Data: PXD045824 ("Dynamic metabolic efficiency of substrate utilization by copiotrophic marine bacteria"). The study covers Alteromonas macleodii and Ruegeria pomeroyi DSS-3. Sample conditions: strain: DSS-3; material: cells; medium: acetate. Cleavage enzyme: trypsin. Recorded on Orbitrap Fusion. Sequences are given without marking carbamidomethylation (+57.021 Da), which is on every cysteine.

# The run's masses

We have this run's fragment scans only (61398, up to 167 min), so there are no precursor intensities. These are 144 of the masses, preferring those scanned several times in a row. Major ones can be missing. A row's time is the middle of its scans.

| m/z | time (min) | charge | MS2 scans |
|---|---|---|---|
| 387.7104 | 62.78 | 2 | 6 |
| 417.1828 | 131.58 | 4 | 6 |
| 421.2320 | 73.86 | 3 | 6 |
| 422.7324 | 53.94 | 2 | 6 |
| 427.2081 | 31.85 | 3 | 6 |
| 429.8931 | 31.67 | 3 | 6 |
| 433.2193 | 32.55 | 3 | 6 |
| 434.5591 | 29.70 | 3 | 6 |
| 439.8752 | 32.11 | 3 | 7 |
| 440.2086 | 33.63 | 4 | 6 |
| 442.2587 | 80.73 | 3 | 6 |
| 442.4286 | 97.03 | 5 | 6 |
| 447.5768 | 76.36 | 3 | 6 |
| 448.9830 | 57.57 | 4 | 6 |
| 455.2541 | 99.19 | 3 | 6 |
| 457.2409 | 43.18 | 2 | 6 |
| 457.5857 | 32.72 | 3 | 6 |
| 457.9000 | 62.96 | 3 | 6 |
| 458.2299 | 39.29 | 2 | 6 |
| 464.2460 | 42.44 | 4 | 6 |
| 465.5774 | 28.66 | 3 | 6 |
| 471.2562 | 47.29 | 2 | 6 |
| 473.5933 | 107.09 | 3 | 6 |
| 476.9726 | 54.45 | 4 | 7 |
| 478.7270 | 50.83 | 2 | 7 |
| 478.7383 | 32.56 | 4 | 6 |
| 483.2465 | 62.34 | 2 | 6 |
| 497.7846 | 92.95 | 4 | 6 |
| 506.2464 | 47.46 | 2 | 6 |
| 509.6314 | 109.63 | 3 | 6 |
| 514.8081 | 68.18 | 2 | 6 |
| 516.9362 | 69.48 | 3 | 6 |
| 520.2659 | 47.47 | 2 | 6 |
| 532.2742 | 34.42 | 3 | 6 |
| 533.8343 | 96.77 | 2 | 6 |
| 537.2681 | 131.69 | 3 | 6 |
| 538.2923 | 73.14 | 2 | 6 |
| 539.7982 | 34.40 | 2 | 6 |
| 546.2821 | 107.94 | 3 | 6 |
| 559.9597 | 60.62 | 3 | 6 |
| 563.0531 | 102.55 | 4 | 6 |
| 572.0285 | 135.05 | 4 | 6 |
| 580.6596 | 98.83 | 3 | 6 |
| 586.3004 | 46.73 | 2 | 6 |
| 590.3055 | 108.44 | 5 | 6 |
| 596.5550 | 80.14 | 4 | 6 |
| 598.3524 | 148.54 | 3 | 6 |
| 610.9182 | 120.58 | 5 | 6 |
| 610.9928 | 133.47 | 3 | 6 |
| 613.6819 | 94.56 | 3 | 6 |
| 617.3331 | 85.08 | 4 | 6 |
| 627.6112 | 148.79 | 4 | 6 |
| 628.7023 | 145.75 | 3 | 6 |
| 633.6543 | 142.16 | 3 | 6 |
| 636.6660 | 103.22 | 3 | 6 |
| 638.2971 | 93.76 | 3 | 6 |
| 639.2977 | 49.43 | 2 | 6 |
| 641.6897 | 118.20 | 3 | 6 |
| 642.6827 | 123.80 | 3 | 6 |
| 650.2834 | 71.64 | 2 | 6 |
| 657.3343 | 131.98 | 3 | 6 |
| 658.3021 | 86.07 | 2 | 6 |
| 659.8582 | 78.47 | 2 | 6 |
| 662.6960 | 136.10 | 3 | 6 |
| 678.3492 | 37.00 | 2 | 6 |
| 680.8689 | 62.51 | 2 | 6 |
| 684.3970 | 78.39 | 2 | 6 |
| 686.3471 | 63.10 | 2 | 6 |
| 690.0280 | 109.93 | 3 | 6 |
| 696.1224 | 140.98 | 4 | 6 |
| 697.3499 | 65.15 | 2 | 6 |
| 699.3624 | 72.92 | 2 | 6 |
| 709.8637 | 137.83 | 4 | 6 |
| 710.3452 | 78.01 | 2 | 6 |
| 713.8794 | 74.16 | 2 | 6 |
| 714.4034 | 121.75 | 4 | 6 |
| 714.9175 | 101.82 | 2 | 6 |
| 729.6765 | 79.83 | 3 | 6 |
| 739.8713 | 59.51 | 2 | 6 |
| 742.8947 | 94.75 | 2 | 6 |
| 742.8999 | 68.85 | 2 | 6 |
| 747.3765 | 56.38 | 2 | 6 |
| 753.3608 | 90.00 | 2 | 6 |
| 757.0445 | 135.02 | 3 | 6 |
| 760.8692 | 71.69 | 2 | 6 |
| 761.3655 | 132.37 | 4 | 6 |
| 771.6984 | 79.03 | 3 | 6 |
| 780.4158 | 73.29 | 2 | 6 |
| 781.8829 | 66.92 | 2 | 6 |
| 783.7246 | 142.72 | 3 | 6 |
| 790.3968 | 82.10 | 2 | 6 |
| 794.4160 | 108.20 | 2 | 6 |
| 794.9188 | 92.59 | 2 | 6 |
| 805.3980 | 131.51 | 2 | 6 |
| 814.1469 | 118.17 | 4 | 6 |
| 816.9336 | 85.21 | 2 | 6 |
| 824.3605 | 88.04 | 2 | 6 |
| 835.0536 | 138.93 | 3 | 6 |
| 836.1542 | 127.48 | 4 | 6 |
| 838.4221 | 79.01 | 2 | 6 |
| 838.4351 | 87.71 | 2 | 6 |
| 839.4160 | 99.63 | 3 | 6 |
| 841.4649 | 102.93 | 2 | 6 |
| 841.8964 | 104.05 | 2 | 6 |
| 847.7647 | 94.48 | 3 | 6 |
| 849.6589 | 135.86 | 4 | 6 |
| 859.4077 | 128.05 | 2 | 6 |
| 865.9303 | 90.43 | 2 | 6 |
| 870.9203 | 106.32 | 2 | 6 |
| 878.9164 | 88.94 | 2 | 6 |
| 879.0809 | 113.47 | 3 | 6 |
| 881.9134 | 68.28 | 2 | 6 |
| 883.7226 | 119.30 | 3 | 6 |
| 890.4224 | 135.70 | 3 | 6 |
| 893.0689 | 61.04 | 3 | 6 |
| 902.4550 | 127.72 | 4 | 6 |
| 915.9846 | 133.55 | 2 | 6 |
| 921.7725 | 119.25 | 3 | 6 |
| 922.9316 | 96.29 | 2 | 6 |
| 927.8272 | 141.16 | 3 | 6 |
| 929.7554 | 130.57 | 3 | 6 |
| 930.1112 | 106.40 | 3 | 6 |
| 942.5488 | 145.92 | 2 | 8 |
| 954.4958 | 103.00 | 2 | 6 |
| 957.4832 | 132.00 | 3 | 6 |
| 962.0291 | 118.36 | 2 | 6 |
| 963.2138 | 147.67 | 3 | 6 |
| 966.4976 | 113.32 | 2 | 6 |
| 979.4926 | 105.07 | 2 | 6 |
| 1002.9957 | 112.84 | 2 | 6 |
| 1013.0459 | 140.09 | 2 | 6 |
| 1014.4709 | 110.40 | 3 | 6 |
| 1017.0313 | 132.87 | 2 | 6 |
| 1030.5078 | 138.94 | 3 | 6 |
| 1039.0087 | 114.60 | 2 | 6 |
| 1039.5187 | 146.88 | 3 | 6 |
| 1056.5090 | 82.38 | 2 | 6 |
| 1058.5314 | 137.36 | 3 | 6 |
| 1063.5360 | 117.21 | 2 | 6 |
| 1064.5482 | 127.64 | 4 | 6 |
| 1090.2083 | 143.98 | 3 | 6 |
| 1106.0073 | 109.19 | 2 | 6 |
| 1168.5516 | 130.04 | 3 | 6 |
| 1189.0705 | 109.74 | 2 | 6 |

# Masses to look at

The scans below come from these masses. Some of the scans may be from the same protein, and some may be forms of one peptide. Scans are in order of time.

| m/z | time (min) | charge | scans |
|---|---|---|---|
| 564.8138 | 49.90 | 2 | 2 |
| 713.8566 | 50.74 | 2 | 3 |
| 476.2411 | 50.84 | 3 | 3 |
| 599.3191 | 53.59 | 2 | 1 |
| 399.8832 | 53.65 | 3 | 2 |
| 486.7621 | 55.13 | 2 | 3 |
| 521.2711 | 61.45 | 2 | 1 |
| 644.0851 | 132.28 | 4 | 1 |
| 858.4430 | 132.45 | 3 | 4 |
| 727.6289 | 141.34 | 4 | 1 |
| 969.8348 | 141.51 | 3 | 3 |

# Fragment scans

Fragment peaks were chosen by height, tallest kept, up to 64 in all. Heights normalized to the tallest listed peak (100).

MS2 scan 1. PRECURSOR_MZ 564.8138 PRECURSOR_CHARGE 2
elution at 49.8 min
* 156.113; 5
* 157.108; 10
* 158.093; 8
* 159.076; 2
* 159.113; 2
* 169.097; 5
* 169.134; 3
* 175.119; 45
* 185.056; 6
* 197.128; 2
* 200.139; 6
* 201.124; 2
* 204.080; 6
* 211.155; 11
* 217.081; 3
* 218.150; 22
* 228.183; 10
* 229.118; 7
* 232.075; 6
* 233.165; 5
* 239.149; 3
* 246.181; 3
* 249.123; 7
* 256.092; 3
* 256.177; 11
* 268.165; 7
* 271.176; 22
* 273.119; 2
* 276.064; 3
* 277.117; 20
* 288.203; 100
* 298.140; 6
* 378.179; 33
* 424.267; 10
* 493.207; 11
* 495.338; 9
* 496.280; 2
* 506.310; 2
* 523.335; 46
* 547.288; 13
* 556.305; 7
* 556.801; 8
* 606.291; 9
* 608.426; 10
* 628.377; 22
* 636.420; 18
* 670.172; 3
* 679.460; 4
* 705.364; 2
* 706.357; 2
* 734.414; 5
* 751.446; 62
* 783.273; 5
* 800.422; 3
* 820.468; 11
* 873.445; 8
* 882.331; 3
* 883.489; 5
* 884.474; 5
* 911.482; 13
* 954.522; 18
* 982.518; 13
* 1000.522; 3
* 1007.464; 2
Peptide: RVPAVIDCAK (99%)
Protein: Glutathione S-transferase family protein (SPO3435, Q5LMX7)
Interpreted peaks:
b(7)	751.446
b(5)	523.335
y(3)	378.179
y(2)	218.150
b(6)	636.420
a(9)	954.522
b(8)	911.482
b(9)	982.518
y(4)	493.207
b(2)	256.177
b(4)	424.267
a(2)	228.183
a(6)	608.426
a(5)	495.338
y(5)	606.291
y(8)	873.445
precursor-NH3(2+)	556.305
int ID	229.118
int VPA	268.165
int CA-CO	204.080
int CA	232.075
y(2)-H2O	200.139
int PA	169.097
b(7)-NH3	734.414
int VP-CO	169.134
b(2)-NH3	239.149
int DC	276.064
int VP	197.128
b(5)-NH3	506.310
int PAVID	496.280
y(6)	705.364
y(2)-NH3	201.124

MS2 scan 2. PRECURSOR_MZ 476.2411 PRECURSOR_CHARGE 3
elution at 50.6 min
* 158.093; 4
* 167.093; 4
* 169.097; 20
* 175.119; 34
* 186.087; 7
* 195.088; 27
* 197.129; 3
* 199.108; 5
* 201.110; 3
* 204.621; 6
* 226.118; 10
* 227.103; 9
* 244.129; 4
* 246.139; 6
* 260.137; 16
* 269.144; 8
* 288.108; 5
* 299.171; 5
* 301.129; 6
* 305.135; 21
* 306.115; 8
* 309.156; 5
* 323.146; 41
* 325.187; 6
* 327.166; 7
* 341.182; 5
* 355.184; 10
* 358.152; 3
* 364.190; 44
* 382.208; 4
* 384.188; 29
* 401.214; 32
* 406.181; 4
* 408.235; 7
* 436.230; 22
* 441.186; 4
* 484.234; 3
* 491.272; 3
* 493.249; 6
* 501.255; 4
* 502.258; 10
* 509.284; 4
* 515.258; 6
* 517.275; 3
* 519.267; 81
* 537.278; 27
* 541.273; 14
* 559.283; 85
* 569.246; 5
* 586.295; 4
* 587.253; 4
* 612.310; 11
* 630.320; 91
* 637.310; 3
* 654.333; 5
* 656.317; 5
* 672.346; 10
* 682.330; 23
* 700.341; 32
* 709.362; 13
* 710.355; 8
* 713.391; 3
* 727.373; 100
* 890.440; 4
Peptide: HGQLTYPAGTPER (99%)
Protein: Glutathione S-transferase family protein (SPO3435, Q5LMX7)
Interpreted peaks:
y(7)	727.373
y(6)	630.320
y(5)	559.283
b(5)-H2O	519.267
y(7)(2+)	364.190
b(3)	323.146
y(1)	175.119
y(3)	401.214
b(6)	700.341
y(3)-NH3	384.188
b(5)	537.278
b(2)	195.088
b(6)-H2O	682.330
b(4)	436.230
b(3)-H2O	305.135
int PA	169.097
b(5)-H2O(2+)	260.137
y(5)-H2O	541.273
y(7)-H2O	709.362
y(6)-H2O	612.310
a(6)	672.346
y(7)-H2O(2+)	355.184
y(4)	502.258
int PAG	226.118
int PE	227.103
b(5)(2+)	269.144
int PAGT	327.166
a(4)	408.235
int GQ	186.087
int GQL	299.171
int TP	199.108
a(2)	167.093
y(8)	890.440
y(1)-NH3	158.093
a(5)	509.284
y(3)(2+)	201.110

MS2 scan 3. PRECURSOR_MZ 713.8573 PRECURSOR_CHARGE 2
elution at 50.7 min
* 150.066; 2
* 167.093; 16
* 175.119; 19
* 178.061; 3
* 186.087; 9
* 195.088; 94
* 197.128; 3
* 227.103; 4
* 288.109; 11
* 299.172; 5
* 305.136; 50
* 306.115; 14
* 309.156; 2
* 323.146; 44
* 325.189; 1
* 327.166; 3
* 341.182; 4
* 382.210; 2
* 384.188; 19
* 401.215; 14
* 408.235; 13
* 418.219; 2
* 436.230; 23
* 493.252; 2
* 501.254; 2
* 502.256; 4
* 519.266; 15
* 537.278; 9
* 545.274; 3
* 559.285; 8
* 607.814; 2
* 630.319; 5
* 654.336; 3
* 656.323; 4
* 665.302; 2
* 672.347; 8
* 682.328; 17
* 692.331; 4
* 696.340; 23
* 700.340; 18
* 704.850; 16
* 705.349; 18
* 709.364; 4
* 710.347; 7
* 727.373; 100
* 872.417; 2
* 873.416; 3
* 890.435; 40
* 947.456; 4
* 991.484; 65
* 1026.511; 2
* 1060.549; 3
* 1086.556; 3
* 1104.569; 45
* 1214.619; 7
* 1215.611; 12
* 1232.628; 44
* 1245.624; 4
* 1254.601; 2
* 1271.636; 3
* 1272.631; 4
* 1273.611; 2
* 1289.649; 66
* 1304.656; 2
The same neutral mass as scan 2, in a different charge state and at about the same time. The peaks in common include that scan's b(5), b(6), y(1), y(3), y(5), y(6), y(7) and y(8).
Peptide: HGQLTYPAGTPER (99%)
Protein: Glutathione S-transferase family protein (SPO3435, Q5LMX7)
Interpreted peaks:
y(7)	727.373
b(2)	195.088
y(12)	1289.649
y(9)	991.484
b(3)-H2O	305.136
y(10)	1104.569
y(11)	1232.628
b(3)	323.146
y(8)	890.435
b(4)	436.230
y(1)	175.119
y(3)-NH3	384.188
precursor-NH3(2+)	705.349
b(6)	700.340
b(6)-H2O	682.328
precursor-H2O(2+)	704.850
a(2)	167.093
b(5)-H2O	519.266
y(3)	401.215
a(4)	408.235
y(11)-NH3	1215.611
int GQ	186.087
b(5)	537.278
y(5)	559.285
a(6)	672.347
y(7)-NH3	710.347
y(11)-H2O	1214.619
y(6)	630.319
int GQL	299.172
y(12)-NH3	1272.631
y(7)-H2O	709.364
int PE	227.103
y(10)-H2O	1086.556
int PAGT	327.166
y(8)-NH3	873.416
y(12)-H2O	1271.636
y(11)-H2O(2+)	607.814
b(4)-H2O	418.219

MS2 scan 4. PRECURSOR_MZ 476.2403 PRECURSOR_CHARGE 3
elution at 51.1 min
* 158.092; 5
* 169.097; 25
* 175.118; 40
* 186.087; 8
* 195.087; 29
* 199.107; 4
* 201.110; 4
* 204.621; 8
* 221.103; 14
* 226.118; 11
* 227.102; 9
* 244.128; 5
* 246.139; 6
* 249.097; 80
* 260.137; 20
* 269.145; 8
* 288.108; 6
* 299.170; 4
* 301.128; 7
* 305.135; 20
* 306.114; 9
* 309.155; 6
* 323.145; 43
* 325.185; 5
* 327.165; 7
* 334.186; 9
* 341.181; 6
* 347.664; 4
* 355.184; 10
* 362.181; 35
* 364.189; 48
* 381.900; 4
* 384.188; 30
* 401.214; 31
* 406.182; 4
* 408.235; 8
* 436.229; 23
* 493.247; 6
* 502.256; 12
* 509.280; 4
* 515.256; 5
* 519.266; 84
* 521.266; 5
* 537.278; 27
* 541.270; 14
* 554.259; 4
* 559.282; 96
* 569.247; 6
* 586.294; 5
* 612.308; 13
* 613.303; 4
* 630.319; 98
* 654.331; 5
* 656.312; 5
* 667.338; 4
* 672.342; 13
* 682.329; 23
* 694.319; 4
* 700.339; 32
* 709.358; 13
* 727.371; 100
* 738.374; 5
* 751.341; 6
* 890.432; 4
The same neutral mass as scan 3, in a different charge state and at about the same time. Shared peaks include that scan's b(5), b(6), y(1), y(3), y(5), y(6), y(7) and y(8).
Peptide: HGQLTYPAGTPER (99%)
Protein: Glutathione S-transferase family protein (SPO3435, Q5LMX7)
Interpreted peaks:
y(7)	727.371
y(6)	630.319
y(5)	559.282
b(5)-H2O	519.266
y(7)(2+)	364.189
b(3)	323.145
y(1)	175.118
b(6)	700.339
y(3)	401.214
y(3)-NH3	384.188
b(2)	195.087
b(5)	537.278
int PA	169.097
b(4)	436.229
b(6)-H2O	682.329
b(3)-H2O	305.135
b(5)-H2O(2+)	260.137
y(5)-H2O	541.270
y(7)-H2O	709.358
a(6)	672.342
y(6)-H2O	612.308
y(4)	502.256
int PAG	226.118
y(7)-H2O(2+)	355.184
int PE	227.102
a(4)	408.235
int GQ	186.087
b(5)(2+)	269.145
int PAGT	327.165
y(1)-NH3	158.092
y(8)	890.432
int GQL	299.170
int TP	199.107
y(3)(2+)	201.110
a(5)	509.280

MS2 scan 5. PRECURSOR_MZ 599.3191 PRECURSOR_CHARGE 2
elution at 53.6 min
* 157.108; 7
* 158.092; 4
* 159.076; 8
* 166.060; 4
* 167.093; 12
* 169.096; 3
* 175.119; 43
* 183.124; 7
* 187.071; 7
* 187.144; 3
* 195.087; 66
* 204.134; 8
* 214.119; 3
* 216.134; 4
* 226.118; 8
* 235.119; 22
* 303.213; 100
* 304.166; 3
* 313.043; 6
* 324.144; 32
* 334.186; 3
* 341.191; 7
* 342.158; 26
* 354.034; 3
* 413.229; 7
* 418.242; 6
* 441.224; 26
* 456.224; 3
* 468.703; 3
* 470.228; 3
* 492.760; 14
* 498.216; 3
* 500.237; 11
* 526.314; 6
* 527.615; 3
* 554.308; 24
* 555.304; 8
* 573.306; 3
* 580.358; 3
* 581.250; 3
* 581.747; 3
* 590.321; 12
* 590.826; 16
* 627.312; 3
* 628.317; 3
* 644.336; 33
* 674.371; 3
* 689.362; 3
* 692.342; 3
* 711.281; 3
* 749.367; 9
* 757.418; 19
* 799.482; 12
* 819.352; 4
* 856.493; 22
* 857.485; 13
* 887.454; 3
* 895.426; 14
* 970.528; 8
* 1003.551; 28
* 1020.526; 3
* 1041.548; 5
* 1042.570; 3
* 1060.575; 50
Peptide: HGFVLPEDKR (99%)
Protein: Glutathione S-transferase family protein (SPO3435, Q5LMX7)
Interpreted peaks:
y(2)	303.213
b(2)	195.087
y(9)	1060.575
y(1)	175.119
y(5)	644.336
b(3)-H2O	324.144
y(8)	1003.551
b(4)	441.224
b(3)	342.158
b(5)	554.308
y(7)	856.493
y(6)	757.418
precursor-H2O(2+) iso1	590.826
b(8)	895.426
a(2)	167.093
precursor-H2O(2+)	590.321
a(4)	413.229
y(1)-H2O	157.108
y(3)	418.242
a(5)	526.314
y(1)-NH3	158.092
int GFV	304.166
y(5)-NH3	627.312
y(9)-H2O	1042.570

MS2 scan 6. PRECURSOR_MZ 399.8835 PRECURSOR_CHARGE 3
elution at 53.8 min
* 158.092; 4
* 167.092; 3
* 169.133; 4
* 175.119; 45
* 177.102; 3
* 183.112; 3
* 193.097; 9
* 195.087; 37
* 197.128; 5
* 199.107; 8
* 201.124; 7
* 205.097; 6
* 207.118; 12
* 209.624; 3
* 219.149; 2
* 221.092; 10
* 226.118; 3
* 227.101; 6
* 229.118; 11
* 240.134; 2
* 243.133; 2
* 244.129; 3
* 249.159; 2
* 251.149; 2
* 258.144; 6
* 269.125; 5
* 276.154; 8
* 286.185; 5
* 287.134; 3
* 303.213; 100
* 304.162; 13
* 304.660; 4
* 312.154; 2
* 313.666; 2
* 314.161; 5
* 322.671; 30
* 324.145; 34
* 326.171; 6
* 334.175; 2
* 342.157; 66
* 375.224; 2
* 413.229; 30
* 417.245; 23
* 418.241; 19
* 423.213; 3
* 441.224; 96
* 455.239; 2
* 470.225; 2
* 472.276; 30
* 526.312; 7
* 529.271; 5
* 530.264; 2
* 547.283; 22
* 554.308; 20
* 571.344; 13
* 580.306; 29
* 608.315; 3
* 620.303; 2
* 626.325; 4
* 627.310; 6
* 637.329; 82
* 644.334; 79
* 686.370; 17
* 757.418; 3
Same neutral mass as scan 5, at another charge and at about the same time. Shared peaks include that scan's b(3), b(4), b(5), y(1), y(2), y(3), y(5) and y(6).
Peptide: HGFVLPEDKR (99%)
Protein: Glutathione S-transferase family protein (SPO3435, Q5LMX7)
Interpreted peaks:
y(2)	303.213
b(4)	441.224
y(5)	644.334
b(3)	342.157
y(1)	175.119
b(2)	195.087
b(3)-H2O	324.145
a(4)	413.229
y(5)(2+)	322.671
y(4)	547.283
b(5)	554.308
y(3)	418.241
int GFV	304.162
int PE-CO	199.107
a(5)	526.312
int GF	205.097
int PE	227.101
y(5)-NH3	627.310
y(2)-NH3	286.185
y(4)-H2O	529.271
a(3)	314.161
y(5)-H2O	626.325
y(1)-NH3	158.092
a(2)	167.092
int GF-CO	177.102
b(4)-H2O	423.213
y(6)	757.418
int DK	244.129
y(3)(2+)	209.624
int PEDK	470.225
y(5)-H2O(2+)	313.666
Further peaks fit a co-eluting peptide: IDVPVEK/2 at m/z 400.23, with b(2) 229.118, y(2) 276.154, y(3) 375.224, y(4) 472.276, y(5) 571.344, y(6) 686.370

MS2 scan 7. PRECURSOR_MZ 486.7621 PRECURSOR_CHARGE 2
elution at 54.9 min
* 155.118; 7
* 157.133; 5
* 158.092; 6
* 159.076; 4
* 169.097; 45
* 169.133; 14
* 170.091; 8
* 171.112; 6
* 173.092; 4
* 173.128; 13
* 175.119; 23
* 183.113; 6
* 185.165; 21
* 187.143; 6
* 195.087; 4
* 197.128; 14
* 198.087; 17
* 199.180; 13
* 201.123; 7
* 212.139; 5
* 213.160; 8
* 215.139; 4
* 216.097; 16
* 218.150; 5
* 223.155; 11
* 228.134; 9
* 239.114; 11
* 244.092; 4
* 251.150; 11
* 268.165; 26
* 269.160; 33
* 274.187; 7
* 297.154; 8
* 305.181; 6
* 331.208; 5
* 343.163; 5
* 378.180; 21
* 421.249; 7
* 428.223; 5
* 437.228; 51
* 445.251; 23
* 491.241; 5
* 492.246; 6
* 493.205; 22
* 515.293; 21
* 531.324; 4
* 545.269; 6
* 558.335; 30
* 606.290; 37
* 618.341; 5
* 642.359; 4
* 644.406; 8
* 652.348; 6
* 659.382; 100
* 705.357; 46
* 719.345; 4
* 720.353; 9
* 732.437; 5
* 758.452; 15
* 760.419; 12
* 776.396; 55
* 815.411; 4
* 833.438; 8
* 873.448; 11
Against scan 1, the neutral mass is about 156.10 Da lighter. Recurring here: scan 1's y(2), y(3), y(4), y(5), y(6) and y(8). Shifted by that mass: that scan's b(4) to 268.165 (b(3) here).
Peptide: VPAVIDCAK (99%)
Protein: Glutathione S-transferase family protein (SPO3435, Q5LMX7)
Interpreted peaks:
y(7)	776.396
y(8)(2+)	437.228
y(6)	705.357
y(5)	606.290
b(3)	268.165
y(4)	493.205
y(3)	378.180
a(2)	169.133
b(2)	197.128
y(8)	873.448
y(2)-NH3	201.123
y(2)	218.150
y(8)-H2O(2+)	428.223
Further peaks fit a co-eluting peptide: GGTVTLNGVR/2 at m/z 487.27, with y(1) 175.119, b(3) 216.097, y(2) 274.187, y(3) 331.208, y(4) 445.251, y(5) 558.335, y(6) 659.382, y(7) 758.452

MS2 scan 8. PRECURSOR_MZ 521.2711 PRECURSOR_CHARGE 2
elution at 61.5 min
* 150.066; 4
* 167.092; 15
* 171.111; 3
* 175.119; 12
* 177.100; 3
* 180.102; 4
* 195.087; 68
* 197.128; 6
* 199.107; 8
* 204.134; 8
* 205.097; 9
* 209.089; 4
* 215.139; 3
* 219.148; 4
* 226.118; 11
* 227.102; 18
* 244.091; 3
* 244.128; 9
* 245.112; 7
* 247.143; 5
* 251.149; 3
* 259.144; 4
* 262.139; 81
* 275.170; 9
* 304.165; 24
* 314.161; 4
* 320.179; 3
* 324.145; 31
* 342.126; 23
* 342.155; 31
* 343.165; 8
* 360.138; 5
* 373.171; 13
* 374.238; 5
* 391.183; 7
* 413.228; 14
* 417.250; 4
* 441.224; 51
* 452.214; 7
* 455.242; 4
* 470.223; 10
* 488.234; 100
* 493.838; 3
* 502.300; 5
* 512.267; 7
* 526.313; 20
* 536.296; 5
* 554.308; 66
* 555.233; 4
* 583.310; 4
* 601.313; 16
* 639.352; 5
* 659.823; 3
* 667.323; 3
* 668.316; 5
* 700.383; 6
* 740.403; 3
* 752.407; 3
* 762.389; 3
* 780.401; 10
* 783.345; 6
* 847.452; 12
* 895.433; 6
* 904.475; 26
Against scan 5, this peptide measures about 156.10 Da lighter. Shared peaks include that scan's b(2), b(3), b(4), b(5) and b(8). Shifted by that mass: that scan's y(3) to 262.139 (y(2) here), y(5) to 488.234 (y(4) here), y(6) to 601.313 (y(5) here), y(7) to 700.383 (y(6) here), y(8) to 847.452 (y(7) here).
Peptide: HGFVLPEDK (99%)
Protein: Glutathione S-transferase family protein (SPO3435, Q5LMX7)
Interpreted peaks:
y(4)	488.234
y(2)	262.139
b(2)	195.087
b(5)	554.308
b(4)	441.224
b(3)	342.155
b(3)-H2O	324.145
y(8)	904.475
int GFV	304.165
a(5)	526.313
int PE	227.102
y(5)	601.313
a(2)	167.092
a(4)	413.228
y(3)-H2O	373.171
y(7)	847.452
y(4)-H2O	470.223
b(7)	780.401
y(2)-H2O	244.128
int GF	205.097
int PE-CO	199.107
y(3)	391.183
precursor-H2O(2+)	512.267
y(2)-NH3	245.112
y(6)	700.383
b(8)	895.433
b(5)-H2O	536.296
int FV	247.143
int GFVL	417.250
y(5)-H2O	583.310
int FV-CO	219.148
a(3)	314.161
int PE-H2O	209.089
a(7)	752.407
b(7)-H2O	762.389
int GF-CO	177.100

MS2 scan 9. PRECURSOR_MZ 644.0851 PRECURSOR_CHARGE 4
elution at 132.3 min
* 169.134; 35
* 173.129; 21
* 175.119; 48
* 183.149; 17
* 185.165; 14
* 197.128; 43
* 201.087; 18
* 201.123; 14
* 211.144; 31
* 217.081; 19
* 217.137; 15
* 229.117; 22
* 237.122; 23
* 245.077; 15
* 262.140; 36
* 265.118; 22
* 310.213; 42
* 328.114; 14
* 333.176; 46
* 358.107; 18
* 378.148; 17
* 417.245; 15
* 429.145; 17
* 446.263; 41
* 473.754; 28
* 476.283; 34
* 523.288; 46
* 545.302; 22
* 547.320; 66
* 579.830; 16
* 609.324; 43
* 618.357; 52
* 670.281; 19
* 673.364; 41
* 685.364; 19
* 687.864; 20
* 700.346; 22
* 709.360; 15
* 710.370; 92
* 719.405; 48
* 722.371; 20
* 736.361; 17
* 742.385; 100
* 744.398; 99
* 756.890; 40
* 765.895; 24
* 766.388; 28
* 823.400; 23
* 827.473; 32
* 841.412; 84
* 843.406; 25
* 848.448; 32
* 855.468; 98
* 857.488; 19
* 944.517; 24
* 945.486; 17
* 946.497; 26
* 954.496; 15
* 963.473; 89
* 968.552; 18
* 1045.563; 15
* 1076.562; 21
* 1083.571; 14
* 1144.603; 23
Peptide: IPVLVDGDHVITDSSAIMTYLADK (99%)
Protein: Glutathione S-transferase family protein (SPO3435, Q5LMX7)
Interpreted peaks:
y(6)	710.370
y(7)	841.412
y(3)	333.176
b(10)(2+)	523.288
y(5)	609.324
b(3)	310.213
y(4)	446.263
y(2)	262.140
b(2)	211.144
b(9)(2+)	473.754
b(9)	946.497
b(15)-H2O(2+)	765.895
y(7)-H2O	823.400
b(13)(2+)	687.864
b(14)-H2O(2+)	722.371
a(2)	183.149
b(11)(2+)	579.830
b(10)	1045.563
y(8)	954.496

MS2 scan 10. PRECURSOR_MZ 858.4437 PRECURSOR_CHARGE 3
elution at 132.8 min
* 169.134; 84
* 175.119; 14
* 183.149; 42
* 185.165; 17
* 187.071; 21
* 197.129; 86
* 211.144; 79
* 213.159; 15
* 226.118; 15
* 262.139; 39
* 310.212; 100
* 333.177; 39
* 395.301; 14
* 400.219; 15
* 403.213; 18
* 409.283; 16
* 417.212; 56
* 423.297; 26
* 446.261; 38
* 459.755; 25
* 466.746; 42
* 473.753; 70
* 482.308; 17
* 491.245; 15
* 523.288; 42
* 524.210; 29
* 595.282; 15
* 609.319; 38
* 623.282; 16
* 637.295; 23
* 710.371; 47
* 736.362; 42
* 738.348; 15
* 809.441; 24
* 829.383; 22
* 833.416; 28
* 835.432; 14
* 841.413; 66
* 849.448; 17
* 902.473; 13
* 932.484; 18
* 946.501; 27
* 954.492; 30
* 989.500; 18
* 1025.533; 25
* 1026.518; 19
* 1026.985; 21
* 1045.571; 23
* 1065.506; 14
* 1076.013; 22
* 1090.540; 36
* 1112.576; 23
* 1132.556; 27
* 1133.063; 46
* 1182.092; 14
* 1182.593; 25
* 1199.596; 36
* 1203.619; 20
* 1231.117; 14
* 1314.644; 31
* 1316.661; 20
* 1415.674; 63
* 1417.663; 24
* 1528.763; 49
The same neutral mass as scan 9, in a different charge state. The peaks in common include that scan's b(10)(2+), y(2), y(3), y(4), y(5), y(6), y(7) and y(8).
Peptide: IPVLVDGDHVITDSSAIMTYLADK (99%)
Protein: Glutathione S-transferase family protein (SPO3435, Q5LMX7)
Interpreted peaks:
b(3)	310.212
int PV	197.129
int PV-CO	169.134
b(2)	211.144
b(9)(2+)	473.753
y(7)	841.413
y(13)	1415.674
y(14)	1528.763
y(6)	710.371
y(21)(2+) iso1	1133.063
b(10)(2+)	523.288
a(2)	183.149
y(2)	262.139
y(3)	333.177
y(4)	446.261
y(5)	609.319
y(11)	1199.596
y(8)	954.492
b(9)	946.501
y(21)(2+)	1132.556
b(4)	423.297
y(9)	1025.533
y(22)(2+) iso1	1182.593
b(8)	809.441
b(10)	1045.571
y(10)	1112.576
y(20)(2+)	1076.013
int AD	187.071
b(18)(2+)	932.484
int VL-CO	185.165
int PVLV	409.283
int VL	213.159
a(4)	395.301
y(22)(2+)	1182.092

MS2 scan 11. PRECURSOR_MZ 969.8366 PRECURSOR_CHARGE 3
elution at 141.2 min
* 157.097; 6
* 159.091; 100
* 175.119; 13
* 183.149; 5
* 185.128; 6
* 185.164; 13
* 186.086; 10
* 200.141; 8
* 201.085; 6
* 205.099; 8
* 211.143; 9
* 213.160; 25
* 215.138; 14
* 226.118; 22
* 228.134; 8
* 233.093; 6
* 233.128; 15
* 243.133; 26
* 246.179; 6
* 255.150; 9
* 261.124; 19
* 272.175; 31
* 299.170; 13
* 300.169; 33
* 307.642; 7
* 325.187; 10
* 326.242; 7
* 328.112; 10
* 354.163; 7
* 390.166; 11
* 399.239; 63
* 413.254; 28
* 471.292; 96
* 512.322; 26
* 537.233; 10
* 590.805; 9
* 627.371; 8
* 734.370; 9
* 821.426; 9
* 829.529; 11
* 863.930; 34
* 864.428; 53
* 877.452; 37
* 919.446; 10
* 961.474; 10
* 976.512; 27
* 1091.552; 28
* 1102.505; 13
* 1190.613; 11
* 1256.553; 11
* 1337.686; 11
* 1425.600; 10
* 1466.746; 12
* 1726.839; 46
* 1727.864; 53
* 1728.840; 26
Peptide: VLWLLEELGQPYEFVDVGPHDPQVK (99%)
Protein: Glutathione S-transferase family protein (SPO3435, Q5LMX7)
Interpreted peaks:
imm(W)	159.091
y(4)	471.292
b(3)	399.239
y(15)(2+) iso1	864.428
y(15)	1726.839
y(8)	877.452
y(15)(2+)	863.930
int LW	300.169
int LW-CO	272.175
int LWL	413.254
y(10)	1091.552
y(9)	976.512
b(4)	512.322
int LE	243.133
b(2)	213.160
int QP	226.118
int PY	261.124
int PY-CO	233.128
int LE-CO	215.138
int LGQ	299.170
a(2)	185.164
y(13)	1466.746
int PYE	390.166
y(11)	1190.613
y(12)	1337.686
int GQ	186.086
int PYEF	537.233
y(16)-NH3(2+)	919.446
int PQV	325.187
int QV	228.134
int VG	157.097
y(2)	246.179

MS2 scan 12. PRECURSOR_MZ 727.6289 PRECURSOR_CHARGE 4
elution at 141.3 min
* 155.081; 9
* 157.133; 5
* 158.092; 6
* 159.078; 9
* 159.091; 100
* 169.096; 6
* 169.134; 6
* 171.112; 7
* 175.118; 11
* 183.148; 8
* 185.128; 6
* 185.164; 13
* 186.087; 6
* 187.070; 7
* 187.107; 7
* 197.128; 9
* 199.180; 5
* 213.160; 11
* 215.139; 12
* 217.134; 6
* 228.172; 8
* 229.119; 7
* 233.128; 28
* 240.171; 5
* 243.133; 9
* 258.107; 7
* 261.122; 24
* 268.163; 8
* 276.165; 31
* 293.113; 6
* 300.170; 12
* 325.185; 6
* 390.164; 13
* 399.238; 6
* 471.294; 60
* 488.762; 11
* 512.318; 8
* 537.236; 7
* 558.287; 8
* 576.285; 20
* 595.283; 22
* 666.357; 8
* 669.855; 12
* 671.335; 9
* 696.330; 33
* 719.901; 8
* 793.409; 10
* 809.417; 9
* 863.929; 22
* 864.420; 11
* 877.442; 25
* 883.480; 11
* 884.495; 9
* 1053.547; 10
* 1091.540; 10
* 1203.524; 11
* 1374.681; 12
The same neutral mass as scan 11, at another charge and at about the same time. Recurring here: scan 11's b(2), b(3), b(4), y(4), y(8), y(10) and y(15)(2+).
Peptide: VLWLLEELGQPYEFVDVGPHDPQVK (90%)
Protein: Glutathione S-transferase family protein (SPO3435, Q5LMX7)
Interpreted peaks:
imm(W)	159.091
y(4)	471.294
y(8)	877.442
y(15)(2+)	863.929
y(15)(3+)	576.285
a(2)	185.164
int PYE	390.164
b(2)	213.160
b(7)	883.480
y(9)(2+)	488.762
y(10)	1091.540
y(2)-H2O	228.172
b(4)	512.318
int PYEF	537.236
b(3)	399.238
int PQV	325.185

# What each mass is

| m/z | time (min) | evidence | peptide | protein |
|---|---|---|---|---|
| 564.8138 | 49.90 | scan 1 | RVPAVIDCAK | Glutathione S-transferase family protein (Q5LMX7) |
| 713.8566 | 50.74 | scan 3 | HGQLTYPAGTPER | Glutathione S-transferase family protein (Q5LMX7) |
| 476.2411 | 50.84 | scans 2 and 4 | HGQLTYPAGTPER | Glutathione S-transferase family protein (Q5LMX7) |
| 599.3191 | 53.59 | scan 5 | HGFVLPEDKR | Glutathione S-transferase family protein (Q5LMX7) |
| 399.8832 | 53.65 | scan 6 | HGFVLPEDKR | Glutathione S-transferase family protein (Q5LMX7) |
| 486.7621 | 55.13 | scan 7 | VPAVIDCAK | Glutathione S-transferase family protein (Q5LMX7) |
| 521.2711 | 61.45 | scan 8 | HGFVLPEDK | Glutathione S-transferase family protein (Q5LMX7) |
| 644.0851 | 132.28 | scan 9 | IPVLVDGDHVITDSSAIMTYLADK | Glutathione S-transferase family protein (Q5LMX7) |
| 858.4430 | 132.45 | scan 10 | IPVLVDGDHVITDSSAIMTYLADK | Glutathione S-transferase family protein (Q5LMX7) |
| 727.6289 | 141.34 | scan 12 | VLWLLEELGQPYEFVDVGPHDPQVK | Glutathione S-transferase family protein (Q5LMX7) |
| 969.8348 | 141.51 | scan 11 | VLWLLEELGQPYEFVDVGPHDPQVK | Glutathione S-transferase family protein (Q5LMX7) |

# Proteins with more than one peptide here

- Scans 1, 2, 3, 4, 5, 6, 7, 8, 9, 10, 11 and 12: 7 peptides of Glutathione S-transferase family protein (SPO3435, Q5LMX7). These scans cover residues 15-39, 47-83 and 107-125 of its 197 residues.